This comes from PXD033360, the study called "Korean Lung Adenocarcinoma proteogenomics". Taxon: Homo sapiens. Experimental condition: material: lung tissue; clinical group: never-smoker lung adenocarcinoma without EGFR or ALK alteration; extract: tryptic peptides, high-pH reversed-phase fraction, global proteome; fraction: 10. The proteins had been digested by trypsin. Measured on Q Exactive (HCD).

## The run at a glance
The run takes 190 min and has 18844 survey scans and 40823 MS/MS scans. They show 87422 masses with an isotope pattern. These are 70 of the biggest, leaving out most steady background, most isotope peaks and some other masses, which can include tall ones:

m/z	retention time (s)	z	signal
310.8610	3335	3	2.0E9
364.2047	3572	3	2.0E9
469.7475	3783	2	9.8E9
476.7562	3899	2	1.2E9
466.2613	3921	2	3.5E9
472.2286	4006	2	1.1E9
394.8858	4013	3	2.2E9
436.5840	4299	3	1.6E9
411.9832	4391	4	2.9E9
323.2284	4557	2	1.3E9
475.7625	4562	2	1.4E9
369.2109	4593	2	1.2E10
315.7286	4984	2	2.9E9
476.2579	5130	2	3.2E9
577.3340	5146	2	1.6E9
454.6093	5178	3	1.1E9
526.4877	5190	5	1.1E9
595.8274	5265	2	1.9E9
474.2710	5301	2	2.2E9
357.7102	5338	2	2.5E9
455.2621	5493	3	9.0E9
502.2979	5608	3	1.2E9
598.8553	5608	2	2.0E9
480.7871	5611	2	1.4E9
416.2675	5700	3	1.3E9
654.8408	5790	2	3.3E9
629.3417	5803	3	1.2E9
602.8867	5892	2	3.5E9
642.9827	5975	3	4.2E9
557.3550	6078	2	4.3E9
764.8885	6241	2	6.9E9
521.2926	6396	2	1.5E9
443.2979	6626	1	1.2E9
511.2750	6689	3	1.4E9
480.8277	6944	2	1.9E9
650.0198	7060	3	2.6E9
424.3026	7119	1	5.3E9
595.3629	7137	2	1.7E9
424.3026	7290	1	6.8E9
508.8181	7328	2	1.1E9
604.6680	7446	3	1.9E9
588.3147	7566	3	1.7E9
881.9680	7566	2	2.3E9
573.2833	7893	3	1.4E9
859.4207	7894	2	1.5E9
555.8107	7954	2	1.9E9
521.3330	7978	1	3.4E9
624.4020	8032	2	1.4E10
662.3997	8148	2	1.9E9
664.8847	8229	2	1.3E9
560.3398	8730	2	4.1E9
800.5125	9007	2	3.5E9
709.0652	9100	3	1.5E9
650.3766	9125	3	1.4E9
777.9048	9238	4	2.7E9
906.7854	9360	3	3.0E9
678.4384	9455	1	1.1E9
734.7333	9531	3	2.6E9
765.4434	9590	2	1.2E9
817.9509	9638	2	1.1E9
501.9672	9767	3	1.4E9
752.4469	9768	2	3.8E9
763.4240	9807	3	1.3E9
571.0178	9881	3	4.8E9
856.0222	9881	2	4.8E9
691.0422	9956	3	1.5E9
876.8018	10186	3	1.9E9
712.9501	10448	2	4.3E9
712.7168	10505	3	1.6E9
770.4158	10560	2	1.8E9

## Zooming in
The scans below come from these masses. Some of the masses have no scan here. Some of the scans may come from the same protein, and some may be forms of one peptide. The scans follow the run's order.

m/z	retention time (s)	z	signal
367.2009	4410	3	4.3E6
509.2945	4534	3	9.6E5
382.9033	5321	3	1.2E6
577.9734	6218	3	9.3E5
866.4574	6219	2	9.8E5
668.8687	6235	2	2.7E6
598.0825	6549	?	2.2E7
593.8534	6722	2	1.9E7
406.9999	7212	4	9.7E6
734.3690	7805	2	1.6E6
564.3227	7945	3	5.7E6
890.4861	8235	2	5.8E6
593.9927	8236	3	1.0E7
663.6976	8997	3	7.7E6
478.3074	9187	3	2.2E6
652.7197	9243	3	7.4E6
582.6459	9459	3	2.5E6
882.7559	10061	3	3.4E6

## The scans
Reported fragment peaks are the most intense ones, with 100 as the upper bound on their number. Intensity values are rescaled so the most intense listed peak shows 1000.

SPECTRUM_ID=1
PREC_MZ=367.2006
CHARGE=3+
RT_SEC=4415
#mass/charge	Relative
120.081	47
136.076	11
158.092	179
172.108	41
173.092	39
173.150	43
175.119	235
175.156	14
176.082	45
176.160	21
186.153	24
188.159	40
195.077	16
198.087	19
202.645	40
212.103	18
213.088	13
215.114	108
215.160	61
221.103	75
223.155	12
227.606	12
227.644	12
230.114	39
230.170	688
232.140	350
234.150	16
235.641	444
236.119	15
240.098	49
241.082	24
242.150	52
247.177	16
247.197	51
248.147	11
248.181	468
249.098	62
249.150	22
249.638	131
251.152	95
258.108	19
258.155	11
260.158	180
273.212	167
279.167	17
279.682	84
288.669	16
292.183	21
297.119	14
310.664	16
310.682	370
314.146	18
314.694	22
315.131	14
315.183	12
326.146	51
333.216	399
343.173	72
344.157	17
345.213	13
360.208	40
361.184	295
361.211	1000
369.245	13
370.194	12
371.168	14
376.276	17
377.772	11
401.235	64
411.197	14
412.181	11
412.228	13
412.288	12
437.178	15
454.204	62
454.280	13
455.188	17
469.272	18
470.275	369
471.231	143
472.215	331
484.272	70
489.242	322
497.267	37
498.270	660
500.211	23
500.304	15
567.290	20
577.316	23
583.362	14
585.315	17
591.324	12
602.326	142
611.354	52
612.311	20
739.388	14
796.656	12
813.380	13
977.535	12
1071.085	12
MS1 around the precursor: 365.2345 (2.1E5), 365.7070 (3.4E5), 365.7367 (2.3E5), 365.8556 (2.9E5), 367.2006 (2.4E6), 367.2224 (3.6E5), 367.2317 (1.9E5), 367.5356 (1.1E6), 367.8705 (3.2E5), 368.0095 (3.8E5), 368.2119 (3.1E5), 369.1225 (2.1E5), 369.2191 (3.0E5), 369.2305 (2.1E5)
Peak identities: y1 +R (175.119), y2 +G (232.140), y3 +E (361.184), y4 +Q (489.242), y5 +L (602.326), y6 +H (739.388), y6²⁺ (370.194), b1 +[TMT6plex]-M (361.211), b2 +H (498.270), b2²⁺ (249.638), b3 +L (611.354), y1-NH3 (158.092), y2-NH3 (215.114), y3-H2O (343.173), y3-NH3 (344.157), y4-H2O (471.231), y4-NH3 (472.215), y4-H2O²⁺ (236.119), a1 (333.216), a2 (470.275), a3 (583.362), int. HL-CO (223.155), int. QE-CO (230.114), int. QE-H2O (240.098), int. LQ (242.150), int. HL (251.152), int. QE (258.108), int. QEG-H2O (297.119), int. QEG (315.131), intact tag (230.170)
Top hit: [TMT6plex]-MHLQEGR, very high, 99%

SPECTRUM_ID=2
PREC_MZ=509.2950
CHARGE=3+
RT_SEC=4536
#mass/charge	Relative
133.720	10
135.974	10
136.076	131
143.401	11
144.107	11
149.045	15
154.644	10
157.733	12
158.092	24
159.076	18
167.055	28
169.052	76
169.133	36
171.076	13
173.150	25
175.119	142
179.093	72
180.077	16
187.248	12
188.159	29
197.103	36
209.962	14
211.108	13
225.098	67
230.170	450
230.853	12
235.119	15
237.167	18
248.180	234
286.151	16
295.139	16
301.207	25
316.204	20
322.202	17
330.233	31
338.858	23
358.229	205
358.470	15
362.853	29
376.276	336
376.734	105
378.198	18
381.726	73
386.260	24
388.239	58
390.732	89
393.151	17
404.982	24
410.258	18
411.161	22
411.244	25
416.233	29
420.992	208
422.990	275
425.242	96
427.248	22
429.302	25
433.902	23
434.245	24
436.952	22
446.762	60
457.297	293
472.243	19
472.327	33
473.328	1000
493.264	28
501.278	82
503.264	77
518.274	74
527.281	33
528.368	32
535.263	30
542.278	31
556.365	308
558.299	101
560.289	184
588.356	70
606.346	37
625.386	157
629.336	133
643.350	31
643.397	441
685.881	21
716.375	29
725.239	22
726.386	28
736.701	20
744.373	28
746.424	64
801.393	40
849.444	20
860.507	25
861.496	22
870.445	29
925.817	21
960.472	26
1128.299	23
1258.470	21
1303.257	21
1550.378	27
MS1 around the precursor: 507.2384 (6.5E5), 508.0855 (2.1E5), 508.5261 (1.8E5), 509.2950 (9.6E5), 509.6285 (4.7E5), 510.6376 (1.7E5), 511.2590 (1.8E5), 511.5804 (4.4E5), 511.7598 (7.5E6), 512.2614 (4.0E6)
Peak identities: y1 +K[TMT6plex] (376.276), y2 +P (473.328), y2²⁺ (237.167), y3 +D (588.356), y5 +SA (746.424), b1 +[TMT6plex]-Q (358.229), b2 +V (457.297), b3 +V (556.365), b4 +S (643.397), b5²⁺ +H (390.732), b6²⁺ +S (434.245), b8²⁺ +AD (527.281), b4-H2O (625.386), b5-H2O²⁺ (381.726), b6-H2O²⁺ (425.242), b8-H2O²⁺ (518.274), a1 (330.233), a2 (429.302), a3 (528.368), int. SA (159.076), int. SH-CO (197.103), int. SH (225.098), int. HSAD (411.161), intact tag (230.170)
Top hit: [TMT6plex]-QVVSHSADPK[TMT6plex], very high, 99%

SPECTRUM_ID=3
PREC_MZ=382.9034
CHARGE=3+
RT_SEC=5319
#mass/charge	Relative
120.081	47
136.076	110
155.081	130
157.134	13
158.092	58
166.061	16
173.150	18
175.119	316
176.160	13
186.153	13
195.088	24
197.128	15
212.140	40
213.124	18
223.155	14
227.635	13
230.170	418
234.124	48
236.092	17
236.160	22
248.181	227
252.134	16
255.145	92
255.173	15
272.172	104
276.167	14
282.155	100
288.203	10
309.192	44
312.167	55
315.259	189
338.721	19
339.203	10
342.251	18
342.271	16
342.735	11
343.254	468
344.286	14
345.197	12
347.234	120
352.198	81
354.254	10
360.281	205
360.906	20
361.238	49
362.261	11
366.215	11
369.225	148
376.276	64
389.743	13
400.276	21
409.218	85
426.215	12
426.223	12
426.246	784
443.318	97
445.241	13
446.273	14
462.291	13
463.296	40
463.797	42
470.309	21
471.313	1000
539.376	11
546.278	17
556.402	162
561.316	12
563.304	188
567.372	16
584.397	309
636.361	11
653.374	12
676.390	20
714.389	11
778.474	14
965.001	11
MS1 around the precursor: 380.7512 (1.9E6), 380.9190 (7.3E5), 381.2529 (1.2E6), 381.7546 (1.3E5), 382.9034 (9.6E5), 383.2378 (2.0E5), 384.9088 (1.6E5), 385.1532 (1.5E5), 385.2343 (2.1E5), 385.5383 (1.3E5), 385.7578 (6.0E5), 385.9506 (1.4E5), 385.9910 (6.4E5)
Peak identities: y1 +R (175.119), y2 +P (272.172), y3 +P (369.225), y4 +G (426.246), y5 +H (563.304), y5²⁺ (282.155), y6 +L (676.390), b1 +[TMT6plex]-I (343.254), b2 +Q (471.313), b3 +L (584.397), b5 +HG (778.474), b5²⁺ (389.743), y1-NH3 (158.092), y2-NH3 (255.145), y3-NH3 (352.198), y4-NH3 (409.218), y5-NH3 (546.278), b3-NH3 (567.372), a1 (315.259), a2 (443.318), a3 (556.402), int. GP (155.081), int. HG (195.088), int. GPP (252.134), intact tag (230.170)
Top hit: [TMT6plex]-IQLHGPPR, very high, 99%

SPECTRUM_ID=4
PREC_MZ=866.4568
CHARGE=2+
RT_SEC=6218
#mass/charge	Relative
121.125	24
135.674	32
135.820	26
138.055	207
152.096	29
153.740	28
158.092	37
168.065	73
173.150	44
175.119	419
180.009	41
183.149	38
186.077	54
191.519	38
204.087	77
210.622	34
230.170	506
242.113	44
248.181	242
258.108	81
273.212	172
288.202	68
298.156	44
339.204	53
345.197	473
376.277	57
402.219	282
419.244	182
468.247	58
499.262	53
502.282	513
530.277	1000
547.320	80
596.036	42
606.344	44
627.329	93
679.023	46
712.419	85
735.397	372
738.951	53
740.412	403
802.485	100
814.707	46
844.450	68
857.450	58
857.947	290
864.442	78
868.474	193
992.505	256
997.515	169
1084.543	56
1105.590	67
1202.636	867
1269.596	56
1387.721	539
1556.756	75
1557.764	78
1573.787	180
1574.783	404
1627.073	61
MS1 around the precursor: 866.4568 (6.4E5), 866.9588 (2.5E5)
Peak identities: y1 +R (175.119), y2 +L (288.202), y5 +SAT (547.320), y7 +ST (735.397), y8 +E (864.442), y9 +Q (992.505), y10 +L (1105.590), y11 +P (1202.636), y13 +GQ (1387.721), b1 +[TMT6plex]-D (345.197), b2 +G (402.219), b3 +Q (530.277), b4 +P (627.329), b5 +L (740.412), b6 +Q (868.474), b7 +E (997.515), b8 +S (1084.543), y1-NH3 (158.092), a3 (502.282), a5 (712.419), precursor-H2O²⁺ (857.450), precursor-NH3²⁺ (857.947), int. QE (258.108), int. QPL (339.204), int. PLQE (468.247), intact tag (230.170)
Top hit: [TMT6plex]-DGQPLQESTSATLR, very high, 99%

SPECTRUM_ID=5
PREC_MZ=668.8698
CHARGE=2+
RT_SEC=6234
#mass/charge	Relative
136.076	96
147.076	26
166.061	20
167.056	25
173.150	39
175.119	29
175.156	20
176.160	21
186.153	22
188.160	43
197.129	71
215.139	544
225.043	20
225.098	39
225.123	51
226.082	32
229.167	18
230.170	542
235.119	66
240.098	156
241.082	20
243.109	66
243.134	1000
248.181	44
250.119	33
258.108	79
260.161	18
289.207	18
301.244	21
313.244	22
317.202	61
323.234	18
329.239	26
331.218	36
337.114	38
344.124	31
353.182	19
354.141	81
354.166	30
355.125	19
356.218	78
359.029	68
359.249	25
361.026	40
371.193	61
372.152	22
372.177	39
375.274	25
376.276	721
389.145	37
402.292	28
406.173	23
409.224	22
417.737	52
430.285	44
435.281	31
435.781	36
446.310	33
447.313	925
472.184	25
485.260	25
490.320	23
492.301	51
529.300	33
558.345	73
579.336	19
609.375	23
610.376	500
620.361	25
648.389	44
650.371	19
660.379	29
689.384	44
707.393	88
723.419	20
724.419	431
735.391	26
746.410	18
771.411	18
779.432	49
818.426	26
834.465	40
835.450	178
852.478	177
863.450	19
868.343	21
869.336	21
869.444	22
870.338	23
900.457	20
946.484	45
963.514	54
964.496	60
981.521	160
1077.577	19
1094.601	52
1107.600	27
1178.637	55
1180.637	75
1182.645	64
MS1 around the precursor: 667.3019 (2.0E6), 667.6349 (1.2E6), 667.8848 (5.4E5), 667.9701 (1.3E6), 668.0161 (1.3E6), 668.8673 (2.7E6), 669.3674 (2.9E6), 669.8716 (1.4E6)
Peak identities: y1 +K[TMT6plex] (376.276), y2 +A (447.313), y3 +Y (610.376), y4 +N (724.419), y5 +Q (852.478), y6 +E (981.521), y7 +I (1094.601), b2 +IE (243.134), b3 +I (356.218), b4 +E (485.260), y1-NH3 (359.249), y2-NH3 (430.285), y4-NH3 (707.393), y5-NH3 (835.450), y6-H2O (963.514), y6-NH3 (964.496), y7-NH3 (1077.577), b2-H2O (225.123), a2 (215.139), int. EQ-H2O (240.098), int. QN (243.109), int. EQ (258.108), int. IEQ-H2O (353.182), int. EQN-H2O (354.141), int. EIE-H2O (354.166), int. IEQ (371.193), int. EQN (372.152), int. EIE (372.177), int. QNY (406.173), imm(Y) (136.076), intact tag (230.170)
Top hit: IEIEQNYAK[TMT6plex], very high, 99%

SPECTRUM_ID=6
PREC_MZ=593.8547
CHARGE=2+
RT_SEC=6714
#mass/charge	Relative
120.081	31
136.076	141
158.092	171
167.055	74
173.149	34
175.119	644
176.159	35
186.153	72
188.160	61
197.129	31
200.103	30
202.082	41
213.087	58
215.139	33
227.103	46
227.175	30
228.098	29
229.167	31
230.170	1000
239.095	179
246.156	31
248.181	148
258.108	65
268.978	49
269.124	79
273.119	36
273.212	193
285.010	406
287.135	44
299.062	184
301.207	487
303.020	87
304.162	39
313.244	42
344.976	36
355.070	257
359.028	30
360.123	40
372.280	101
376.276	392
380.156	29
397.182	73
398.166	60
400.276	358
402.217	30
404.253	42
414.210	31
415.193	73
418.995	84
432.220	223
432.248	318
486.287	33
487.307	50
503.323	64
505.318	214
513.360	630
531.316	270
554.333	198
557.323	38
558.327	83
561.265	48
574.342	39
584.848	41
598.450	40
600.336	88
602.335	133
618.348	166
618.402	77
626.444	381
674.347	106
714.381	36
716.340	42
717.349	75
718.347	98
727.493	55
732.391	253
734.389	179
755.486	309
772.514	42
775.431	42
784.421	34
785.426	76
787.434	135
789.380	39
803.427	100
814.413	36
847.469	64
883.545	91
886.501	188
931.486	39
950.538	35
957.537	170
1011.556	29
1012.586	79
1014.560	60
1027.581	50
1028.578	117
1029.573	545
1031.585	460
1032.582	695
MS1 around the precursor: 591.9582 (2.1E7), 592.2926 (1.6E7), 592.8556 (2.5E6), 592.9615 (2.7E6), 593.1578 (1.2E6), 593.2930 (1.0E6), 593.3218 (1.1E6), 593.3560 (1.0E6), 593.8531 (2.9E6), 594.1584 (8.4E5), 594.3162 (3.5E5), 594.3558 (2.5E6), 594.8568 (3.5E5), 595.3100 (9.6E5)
Peak identities: y1 +R (175.119), y2 +E (304.162), y3 +Q (432.220), y4 +E (561.265), y5 +L (674.347), y6 +L (787.434), y7 +V (886.501), b1 +[TMT6plex]-A (301.207), b2 +V (400.276), b3 +L (513.360), b4 +L (626.444), b5 +E (755.486), b6 +Q (883.545), b7 +E (1012.586), y1-NH3 (158.092), y2-NH3 (287.135), y3-H2O (414.210), y3-NH3 (415.193), a1 (273.212), a2 (372.280), a4 (598.450), a5 (727.493), precursor-H2O²⁺ (584.848), intact tag (230.170)
Top hit: [TMT6plex]-AVLLEQER, very high, 99%

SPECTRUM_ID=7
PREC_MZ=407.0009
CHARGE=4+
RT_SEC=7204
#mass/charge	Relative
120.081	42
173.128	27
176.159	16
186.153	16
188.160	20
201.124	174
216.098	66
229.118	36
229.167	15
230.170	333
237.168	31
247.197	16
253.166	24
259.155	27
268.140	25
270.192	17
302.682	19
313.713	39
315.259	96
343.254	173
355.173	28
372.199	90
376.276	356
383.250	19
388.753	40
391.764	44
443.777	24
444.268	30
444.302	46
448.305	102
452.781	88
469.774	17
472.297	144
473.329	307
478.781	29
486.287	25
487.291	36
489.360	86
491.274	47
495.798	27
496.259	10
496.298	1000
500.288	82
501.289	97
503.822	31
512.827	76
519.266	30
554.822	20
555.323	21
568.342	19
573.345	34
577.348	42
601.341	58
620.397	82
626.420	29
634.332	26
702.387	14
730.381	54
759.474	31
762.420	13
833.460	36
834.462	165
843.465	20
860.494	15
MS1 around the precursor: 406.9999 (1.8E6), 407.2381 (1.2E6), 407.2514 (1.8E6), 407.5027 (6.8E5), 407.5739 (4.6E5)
Peak identities: y1 +K[TMT6plex] (376.276), y2 +L (489.360), y3 +H (626.420), y3²⁺ (313.713), y4²⁺ +R (391.764), y5²⁺ +I (448.305), y6²⁺ +E (512.827), y7²⁺ +E (577.348), b1 +[TMT6plex]-L (343.254), b2 +E (472.297), b3 +E (601.341), b4 +E (730.381), b5 +I (843.465), b6²⁺ +R (500.288), y4-NH3²⁺ (383.250), y6-H2O²⁺ (503.822), y7-H2O²⁺ (568.342), a1 (315.259), a2 (444.302), a3 (573.345), a4 (702.387), intact tag (230.170)
Top hit: [TMT6plex]-LEEEIRHLK[TMT6plex], very high, 99%

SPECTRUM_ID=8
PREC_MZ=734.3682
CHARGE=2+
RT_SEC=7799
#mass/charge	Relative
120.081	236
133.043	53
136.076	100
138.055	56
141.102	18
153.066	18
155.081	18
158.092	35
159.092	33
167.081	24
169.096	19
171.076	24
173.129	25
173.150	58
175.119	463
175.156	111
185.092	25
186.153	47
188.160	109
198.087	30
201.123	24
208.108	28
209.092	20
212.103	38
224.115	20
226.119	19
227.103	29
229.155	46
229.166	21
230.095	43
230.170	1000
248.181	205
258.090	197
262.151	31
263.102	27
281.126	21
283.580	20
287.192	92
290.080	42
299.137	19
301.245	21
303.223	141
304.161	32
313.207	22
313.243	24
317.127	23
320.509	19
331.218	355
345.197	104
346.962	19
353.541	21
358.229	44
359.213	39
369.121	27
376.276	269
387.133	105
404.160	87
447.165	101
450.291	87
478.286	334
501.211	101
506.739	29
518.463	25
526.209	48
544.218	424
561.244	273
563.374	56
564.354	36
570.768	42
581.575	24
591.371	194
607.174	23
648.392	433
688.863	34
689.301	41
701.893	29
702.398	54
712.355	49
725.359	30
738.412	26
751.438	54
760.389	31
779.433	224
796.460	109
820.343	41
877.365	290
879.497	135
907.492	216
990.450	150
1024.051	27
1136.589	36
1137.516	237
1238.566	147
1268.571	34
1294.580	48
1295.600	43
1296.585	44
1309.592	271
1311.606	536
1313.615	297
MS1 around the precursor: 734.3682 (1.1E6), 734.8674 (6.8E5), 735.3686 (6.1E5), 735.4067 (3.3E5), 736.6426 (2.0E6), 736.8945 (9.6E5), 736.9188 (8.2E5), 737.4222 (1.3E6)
Peak identities: y1 +R (175.119), y2 +E (304.161), y4 +PC[Carbamidomethyl] (561.244), y5 +Q (689.301), y6 +M (820.343), y7 +G (877.365), y8 +L (990.450), y9 +F (1137.516), b1 +[TMT6plex]-T (331.218), b2 +F (478.286), b3 +L (591.371), b4 +G (648.392), b5 +M (779.433), b6 +Q (907.492), y1-NH3 (158.092), y3-NH3 (447.165), y4-NH3 (544.218), a1 (303.223), a2 (450.291), a3 (563.374), a5 (751.438), a6 (879.497), precursor-H2O²⁺ (725.359), int. QP (226.119), int. PC[Carbamidomethyl]-CO (230.095), int. PC[Carbamidomethyl] (258.090), int. C[Carbamidomethyl]E (290.080), int. GMQ (317.127), int. PC[Carbamidomethyl]E-H2O (369.121), int. PC[Carbamidomethyl]E (387.133), imm(F) (120.081), imm(C(cam)) (133.043), intact tag (230.170)
Top hit: [TMT6plex]-TFLGMQPC[Carbamidomethyl]ER, very high, 99%

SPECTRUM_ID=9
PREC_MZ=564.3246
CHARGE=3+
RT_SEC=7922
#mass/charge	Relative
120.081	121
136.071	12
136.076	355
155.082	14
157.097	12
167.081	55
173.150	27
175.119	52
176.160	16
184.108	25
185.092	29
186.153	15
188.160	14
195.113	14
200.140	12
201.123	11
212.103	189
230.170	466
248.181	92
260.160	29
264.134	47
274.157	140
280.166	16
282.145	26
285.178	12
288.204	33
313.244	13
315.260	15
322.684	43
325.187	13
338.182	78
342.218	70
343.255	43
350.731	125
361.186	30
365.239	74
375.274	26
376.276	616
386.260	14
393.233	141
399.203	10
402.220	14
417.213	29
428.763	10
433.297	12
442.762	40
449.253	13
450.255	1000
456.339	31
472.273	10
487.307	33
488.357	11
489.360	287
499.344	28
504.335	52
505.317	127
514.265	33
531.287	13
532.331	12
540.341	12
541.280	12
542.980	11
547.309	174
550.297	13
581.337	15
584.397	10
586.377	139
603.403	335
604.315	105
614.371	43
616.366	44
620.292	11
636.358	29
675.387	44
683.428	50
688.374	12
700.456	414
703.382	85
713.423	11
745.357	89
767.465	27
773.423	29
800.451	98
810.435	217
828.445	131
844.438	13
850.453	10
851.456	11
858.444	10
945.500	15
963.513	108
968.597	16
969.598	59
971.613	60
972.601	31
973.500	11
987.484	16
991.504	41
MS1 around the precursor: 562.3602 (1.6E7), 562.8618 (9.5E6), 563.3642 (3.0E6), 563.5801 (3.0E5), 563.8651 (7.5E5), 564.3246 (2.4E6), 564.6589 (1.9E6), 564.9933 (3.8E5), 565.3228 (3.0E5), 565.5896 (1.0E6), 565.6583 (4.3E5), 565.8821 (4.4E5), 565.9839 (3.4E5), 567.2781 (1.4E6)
Peak identities: y1 +K[TMT6plex] (376.276), y2 +L (489.360), y3 +N (603.403), y4 +P (700.456), y4²⁺ (350.731), b1 +[TMT6plex]-Y (393.233), b2 +G (450.255), b3 +P (547.309), b6 +PPS (828.445), b7 +Y (991.504), y3-NH3 (586.377), y4-NH3 (683.428), y4-NH3²⁺ (342.218), b6-H2O (810.435), b7-H2O (973.500), a1 (365.239), a6 (800.451), a7 (963.513), int. GP (155.082), int. PS-CO (157.097), int. PS-H2O (167.081), int. PN-CO (184.108), int. PS (185.092), int. PP (195.113), int. PN (212.103), int. PPS-H2O (264.134), int. PPS (282.145), int. PNL (325.187), imm(Y) (136.076), intact tag (230.170)
Top hit: [TMT6plex]-YGPPPSYPNLK[TMT6plex], very high, 99%

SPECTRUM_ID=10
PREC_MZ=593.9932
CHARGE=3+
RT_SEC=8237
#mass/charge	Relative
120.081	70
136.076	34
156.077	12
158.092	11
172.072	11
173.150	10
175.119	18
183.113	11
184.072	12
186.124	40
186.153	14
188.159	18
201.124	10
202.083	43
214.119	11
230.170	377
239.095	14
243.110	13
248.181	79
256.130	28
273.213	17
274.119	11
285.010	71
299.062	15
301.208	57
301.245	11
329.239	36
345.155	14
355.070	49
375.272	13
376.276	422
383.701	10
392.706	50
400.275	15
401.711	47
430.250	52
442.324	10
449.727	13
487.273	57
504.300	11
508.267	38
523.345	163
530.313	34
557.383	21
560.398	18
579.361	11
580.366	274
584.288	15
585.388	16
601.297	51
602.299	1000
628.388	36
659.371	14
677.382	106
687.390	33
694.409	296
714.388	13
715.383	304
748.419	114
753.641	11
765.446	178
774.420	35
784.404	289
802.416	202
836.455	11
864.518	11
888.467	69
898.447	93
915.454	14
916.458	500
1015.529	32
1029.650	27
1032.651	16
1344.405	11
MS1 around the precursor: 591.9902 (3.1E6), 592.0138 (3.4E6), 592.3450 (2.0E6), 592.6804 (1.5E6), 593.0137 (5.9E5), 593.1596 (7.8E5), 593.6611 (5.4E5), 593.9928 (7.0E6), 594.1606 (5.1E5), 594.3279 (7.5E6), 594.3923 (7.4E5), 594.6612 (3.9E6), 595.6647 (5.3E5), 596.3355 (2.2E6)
Peak identities: y1 +K[TMT6plex] (376.276), y2 +F (523.345), y3 +G (580.366), y4 +N (694.409), y5 +A (765.446), y6 +V (864.518), b1 +[TMT6plex]-A (301.208), b2 +E (430.250), b3 +G (487.273), b4 +D (602.299), b5 +I (715.383), b6 +S (802.416), b7 +N (916.458), b8 +V (1015.529), y4-NH3 (677.382), y5-NH3 (748.419), b4-H2O (584.288), b6-H2O (784.404), b7-H2O (898.447), a1 (273.213), a5 (687.390), a6 (774.420), a7 (888.467), int. NG (172.072), int. IS-H2O (183.113), int. SN-H2O (184.072), int. NV-CO (186.124), int. IS (201.124), int. SN (202.083), int. NV (214.119), int. ANG (243.110), imm(F) (120.081), intact tag (230.170)
Top hit: [TMT6plex]-AEGDISNVANGFK[TMT6plex], very high, 99%

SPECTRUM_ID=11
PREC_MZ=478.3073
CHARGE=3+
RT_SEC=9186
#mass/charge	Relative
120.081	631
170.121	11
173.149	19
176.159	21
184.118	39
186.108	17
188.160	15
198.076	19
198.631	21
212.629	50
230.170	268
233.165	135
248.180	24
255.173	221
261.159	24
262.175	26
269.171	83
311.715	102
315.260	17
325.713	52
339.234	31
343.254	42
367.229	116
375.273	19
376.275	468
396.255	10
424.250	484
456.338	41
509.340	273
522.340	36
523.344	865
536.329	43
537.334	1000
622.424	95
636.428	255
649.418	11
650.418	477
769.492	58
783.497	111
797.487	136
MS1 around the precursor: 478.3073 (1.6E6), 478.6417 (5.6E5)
Peak identities: y1 +K[TMT6plex] (376.275), y2 +F (523.344), y2²⁺ (262.175), y3 +L (636.428), y4 +F (783.497), b1 +[TMT6plex]-H (367.229), b1²⁺ (184.118), b2 +G (424.250), b2²⁺ (212.629), b3 +L (537.334), b3²⁺ (269.171), b4 +I (650.418), b4²⁺ (325.713), b5 +F (797.487), a1 (339.234), a2 (396.255), a3 (509.340), a4 (622.424), a5 (769.492), int. IF-CO (233.165), int. IF (261.159), imm(F) (120.081), intact tag (230.170)
Top hit: [TMT6plex]-HGLIFLFK[TMT6plex], very high, 99%

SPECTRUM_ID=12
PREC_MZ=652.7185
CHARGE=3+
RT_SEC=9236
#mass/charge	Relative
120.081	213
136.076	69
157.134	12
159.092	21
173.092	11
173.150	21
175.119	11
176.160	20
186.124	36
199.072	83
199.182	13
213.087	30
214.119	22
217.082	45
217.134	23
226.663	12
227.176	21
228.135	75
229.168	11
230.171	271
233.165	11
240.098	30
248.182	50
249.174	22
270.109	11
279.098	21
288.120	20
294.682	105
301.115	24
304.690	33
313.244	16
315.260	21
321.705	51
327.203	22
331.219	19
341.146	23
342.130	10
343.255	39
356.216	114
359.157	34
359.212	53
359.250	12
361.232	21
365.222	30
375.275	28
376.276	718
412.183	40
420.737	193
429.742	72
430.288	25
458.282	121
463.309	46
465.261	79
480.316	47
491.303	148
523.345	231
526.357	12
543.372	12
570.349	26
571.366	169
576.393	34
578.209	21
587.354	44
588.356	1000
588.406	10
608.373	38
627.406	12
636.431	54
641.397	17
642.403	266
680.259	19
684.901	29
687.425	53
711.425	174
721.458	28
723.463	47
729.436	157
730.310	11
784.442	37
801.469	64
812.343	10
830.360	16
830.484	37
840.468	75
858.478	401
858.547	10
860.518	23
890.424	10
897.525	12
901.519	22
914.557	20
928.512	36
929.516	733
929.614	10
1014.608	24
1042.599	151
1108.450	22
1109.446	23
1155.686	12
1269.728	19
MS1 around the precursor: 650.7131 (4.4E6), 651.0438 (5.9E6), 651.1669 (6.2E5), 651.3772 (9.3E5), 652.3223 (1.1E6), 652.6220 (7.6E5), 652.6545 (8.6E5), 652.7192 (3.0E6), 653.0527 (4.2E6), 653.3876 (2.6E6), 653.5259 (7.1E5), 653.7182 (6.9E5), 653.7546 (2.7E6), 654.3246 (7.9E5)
Peak identities: y1 +K[TMT6plex] (376.276), y2 +D (491.303), y3 +P (588.356), y3²⁺ (294.682), y4 +V (687.425), y5 +N (801.469), y6 +L (914.557), b1 +[TMT6plex]-E (359.212), b2 +V (458.282), b3 +L (571.366), b4 +A (642.403), b5 +S (729.436), b6 +E (858.478), b7 +A (929.516), b8 +I (1042.599), b9 +L (1155.686), b10 +N (1269.728), y1-NH3 (359.250), y3-H2O (570.349), y5-NH3 (784.442), y6-NH3 (897.525), b5-H2O (711.425), b6-H2O (840.468), a1 (331.219), a2 (430.288), a3 (543.372), a6 (830.484), a7 (901.519), a8 (1014.608), int. NV-CO (186.124), int. SE-H2O (199.072), int. IL-CO (199.182), int. PD (213.087), int. NV (214.119), int. SE (217.082), int. IL (227.176), int. LN (228.135), int. ASE-H2O (270.109), int. ASE (288.120), int. LNV (327.203), int. ASEA (359.157), intact tag (230.171)
Top hit: [TMT6plex]-EVLASEAILNVPDK[TMT6plex], very high, 99%

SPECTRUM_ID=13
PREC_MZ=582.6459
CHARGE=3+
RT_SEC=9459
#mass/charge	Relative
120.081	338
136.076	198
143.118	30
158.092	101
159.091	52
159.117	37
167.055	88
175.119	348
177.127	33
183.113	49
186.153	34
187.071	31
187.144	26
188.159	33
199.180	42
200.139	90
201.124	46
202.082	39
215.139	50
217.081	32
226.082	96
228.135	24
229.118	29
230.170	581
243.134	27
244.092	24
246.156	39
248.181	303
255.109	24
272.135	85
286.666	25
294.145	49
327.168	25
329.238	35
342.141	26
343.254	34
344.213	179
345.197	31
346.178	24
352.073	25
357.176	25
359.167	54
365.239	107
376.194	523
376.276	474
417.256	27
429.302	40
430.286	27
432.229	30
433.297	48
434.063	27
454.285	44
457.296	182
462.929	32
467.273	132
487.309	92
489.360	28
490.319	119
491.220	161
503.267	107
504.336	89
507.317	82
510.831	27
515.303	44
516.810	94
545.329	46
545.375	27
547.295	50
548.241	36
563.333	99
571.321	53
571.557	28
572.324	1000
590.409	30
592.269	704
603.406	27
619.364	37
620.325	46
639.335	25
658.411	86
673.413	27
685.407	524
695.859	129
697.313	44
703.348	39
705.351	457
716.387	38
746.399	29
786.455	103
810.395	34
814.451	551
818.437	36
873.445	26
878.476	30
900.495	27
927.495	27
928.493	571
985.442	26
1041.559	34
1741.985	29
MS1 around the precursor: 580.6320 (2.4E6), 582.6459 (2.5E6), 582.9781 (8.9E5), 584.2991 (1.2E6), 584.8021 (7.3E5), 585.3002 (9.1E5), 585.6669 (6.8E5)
Peak identities: y1 +R (175.119), y3 +SN (376.194), y4 +D (491.220), y5 +T (592.269), y6 +I (705.351), y7 +L (818.437), b1 +[TMT6plex]-N (344.213), b2 +L (457.296), b3 +D (572.324), b4 +L (685.407), b5 +E (814.451), b6 +N (928.493), y1-NH3 (158.092), y2-NH3 (272.135), y3-NH3 (359.167), a2 (429.302), a5 (786.455), a6 (900.495), int. IT-CO (187.144), int. NL-CO (200.139), int. LD-CO (201.124), int. SN (202.082), int. IT (215.139), int. TD (217.081), int. EN-H2O (226.082), int. NL (228.135), int. LD (229.118), int. LE (243.134), int. EN (244.092), int. LEN (357.176), intact tag (230.170)
Top hit: [TMT6plex]-NLDLENLITDSNR, very high, 99%

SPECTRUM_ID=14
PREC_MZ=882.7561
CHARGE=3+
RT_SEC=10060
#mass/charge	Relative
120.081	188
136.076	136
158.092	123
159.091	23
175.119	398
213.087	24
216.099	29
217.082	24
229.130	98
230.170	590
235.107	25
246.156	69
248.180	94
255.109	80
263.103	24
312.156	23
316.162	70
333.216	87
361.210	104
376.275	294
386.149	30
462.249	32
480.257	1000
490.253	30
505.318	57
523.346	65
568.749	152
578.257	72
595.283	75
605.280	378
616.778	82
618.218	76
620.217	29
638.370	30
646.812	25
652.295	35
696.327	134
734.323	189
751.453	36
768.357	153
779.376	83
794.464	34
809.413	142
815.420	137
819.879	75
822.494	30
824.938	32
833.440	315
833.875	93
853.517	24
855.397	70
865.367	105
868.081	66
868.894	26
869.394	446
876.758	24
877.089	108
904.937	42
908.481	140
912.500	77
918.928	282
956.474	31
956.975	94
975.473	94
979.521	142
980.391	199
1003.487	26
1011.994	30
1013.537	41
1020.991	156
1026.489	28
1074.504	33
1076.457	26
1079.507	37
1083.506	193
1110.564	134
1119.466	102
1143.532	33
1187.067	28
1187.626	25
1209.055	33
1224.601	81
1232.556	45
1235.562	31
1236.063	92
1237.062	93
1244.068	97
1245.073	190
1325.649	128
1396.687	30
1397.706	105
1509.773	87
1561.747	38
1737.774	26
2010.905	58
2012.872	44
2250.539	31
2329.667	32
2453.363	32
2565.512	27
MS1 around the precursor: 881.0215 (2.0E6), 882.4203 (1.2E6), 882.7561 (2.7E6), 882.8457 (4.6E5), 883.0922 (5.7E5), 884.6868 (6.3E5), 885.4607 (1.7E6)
Peak identities: y1 +R (175.119), y2 +A (246.156), y4 +FS (480.257), y5 +D (595.283), y6 +T (696.327), y7 +I (809.413), y8 +V (908.481), y9 +A (979.521), y10 +M (1110.564), y11 +N (1224.601), y12 +T (1325.649), y13 +A (1396.687), y14 +L (1509.773), y15²⁺ +R (833.440), y17²⁺ +MD (956.474), y18²⁺ +E (1020.991), b1 +[TMT6plex]-M (361.210), b2 +E (490.253), b3 +D (605.280), b4 +E (734.323), b5 +M (865.367), b6 +D (980.391), b7²⁺ +R (568.749), b11²⁺ (768.357), b12²⁺ +M (833.875), b13 +A (1737.774), b13²⁺ (869.394), b14²⁺ +V (918.928), b15²⁺ +I (975.473), b17²⁺ +TD (1083.506), y1-NH3 (158.092), y2-NH3 (229.130), y3-NH3 (316.162), y4-H2O (462.249), y5-NH3 (578.257), y18-H2O²⁺ (1011.994), b7-NH3 (1119.466), b8-NH3 (1232.556), b8-NH3²⁺ (616.778), b9-NH3²⁺ (652.295), b17-H2O²⁺ (1074.504), a1 (333.216), int. TN (216.099), int. TD (217.082), int. FS (235.107), int. DF (263.103), imm(F) (120.081), intact tag (230.170), y17²⁺ isotope (956.975)
Top hit: [TMT6plex]-MEDEMDRLATNMAVITDFSAR via the M+1 peak, very high, 99%

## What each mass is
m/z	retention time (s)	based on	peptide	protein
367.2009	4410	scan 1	[TMT6plex]-MHLQEGR	FNBP1L
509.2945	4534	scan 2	[TMT6plex]-QVVSHSADPK[TMT6plex]	SIGLEC1
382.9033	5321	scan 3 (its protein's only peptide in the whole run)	[TMT6plex]-IQLHGPPR	BSG (rests on one peptide)
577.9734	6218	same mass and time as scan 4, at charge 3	[TMT6plex]-DGQPLQESTSATLR	SIGLEC1
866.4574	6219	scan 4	[TMT6plex]-DGQPLQESTSATLR	SIGLEC1
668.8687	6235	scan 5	IEIEQNYAK[TMT6plex]	FNBP1L
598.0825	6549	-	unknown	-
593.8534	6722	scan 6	[TMT6plex]-AVLLEQER	SF3B2
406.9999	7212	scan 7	[TMT6plex]-LEEEIRHLK[TMT6plex]	DES
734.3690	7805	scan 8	[TMT6plex]-TFLGMQPC[Carbamidomethyl]ER	COPG2
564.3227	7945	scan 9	[TMT6plex]-YGPPPSYPNLK[TMT6plex]	SF3B2
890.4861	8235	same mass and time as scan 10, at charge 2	[TMT6plex]-AEGDISNVANGFK[TMT6plex]	ATXN10
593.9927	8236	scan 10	[TMT6plex]-AEGDISNVANGFK[TMT6plex]	ATXN10
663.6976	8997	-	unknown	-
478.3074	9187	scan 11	[TMT6plex]-HGLIFLFK[TMT6plex]	UCHL5
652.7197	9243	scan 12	[TMT6plex]-EVLASEAILNVPDK[TMT6plex]	CWF19L1
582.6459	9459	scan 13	[TMT6plex]-NLDLENLITDSNR	COPG2
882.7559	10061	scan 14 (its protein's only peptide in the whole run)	[TMT6plex]-MEDEMDRLATNMAVITDFSAR via the M+1 peak	VPS51 (rests on one peptide)

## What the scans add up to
- Scans 1 and 5: 2 peptides of Formin-binding protein 1-like (FNBP1L, Q5T0N5). These scans cover residues 36-44 and 114-120 of its 605 residues.
- Scans 2 and 4: 2 peptides of Sialoadhesin (SIGLEC1, Q9BZZ2). These scans cover residues 68-77 and 933-946 of its 1709 residues.
- Scans 6 and 9: 2 peptides of Splicing factor 3B subunit 2 (SF3B2, Q13435). These scans cover residues 185-192 and 639-649 of its 895 residues.
- Scans 8 and 13: 2 peptides of Coatomer subunit gamma-2 (COPG2, Q9UBF2). These scans cover residues 326-338 and 803-812 of its 871 residues.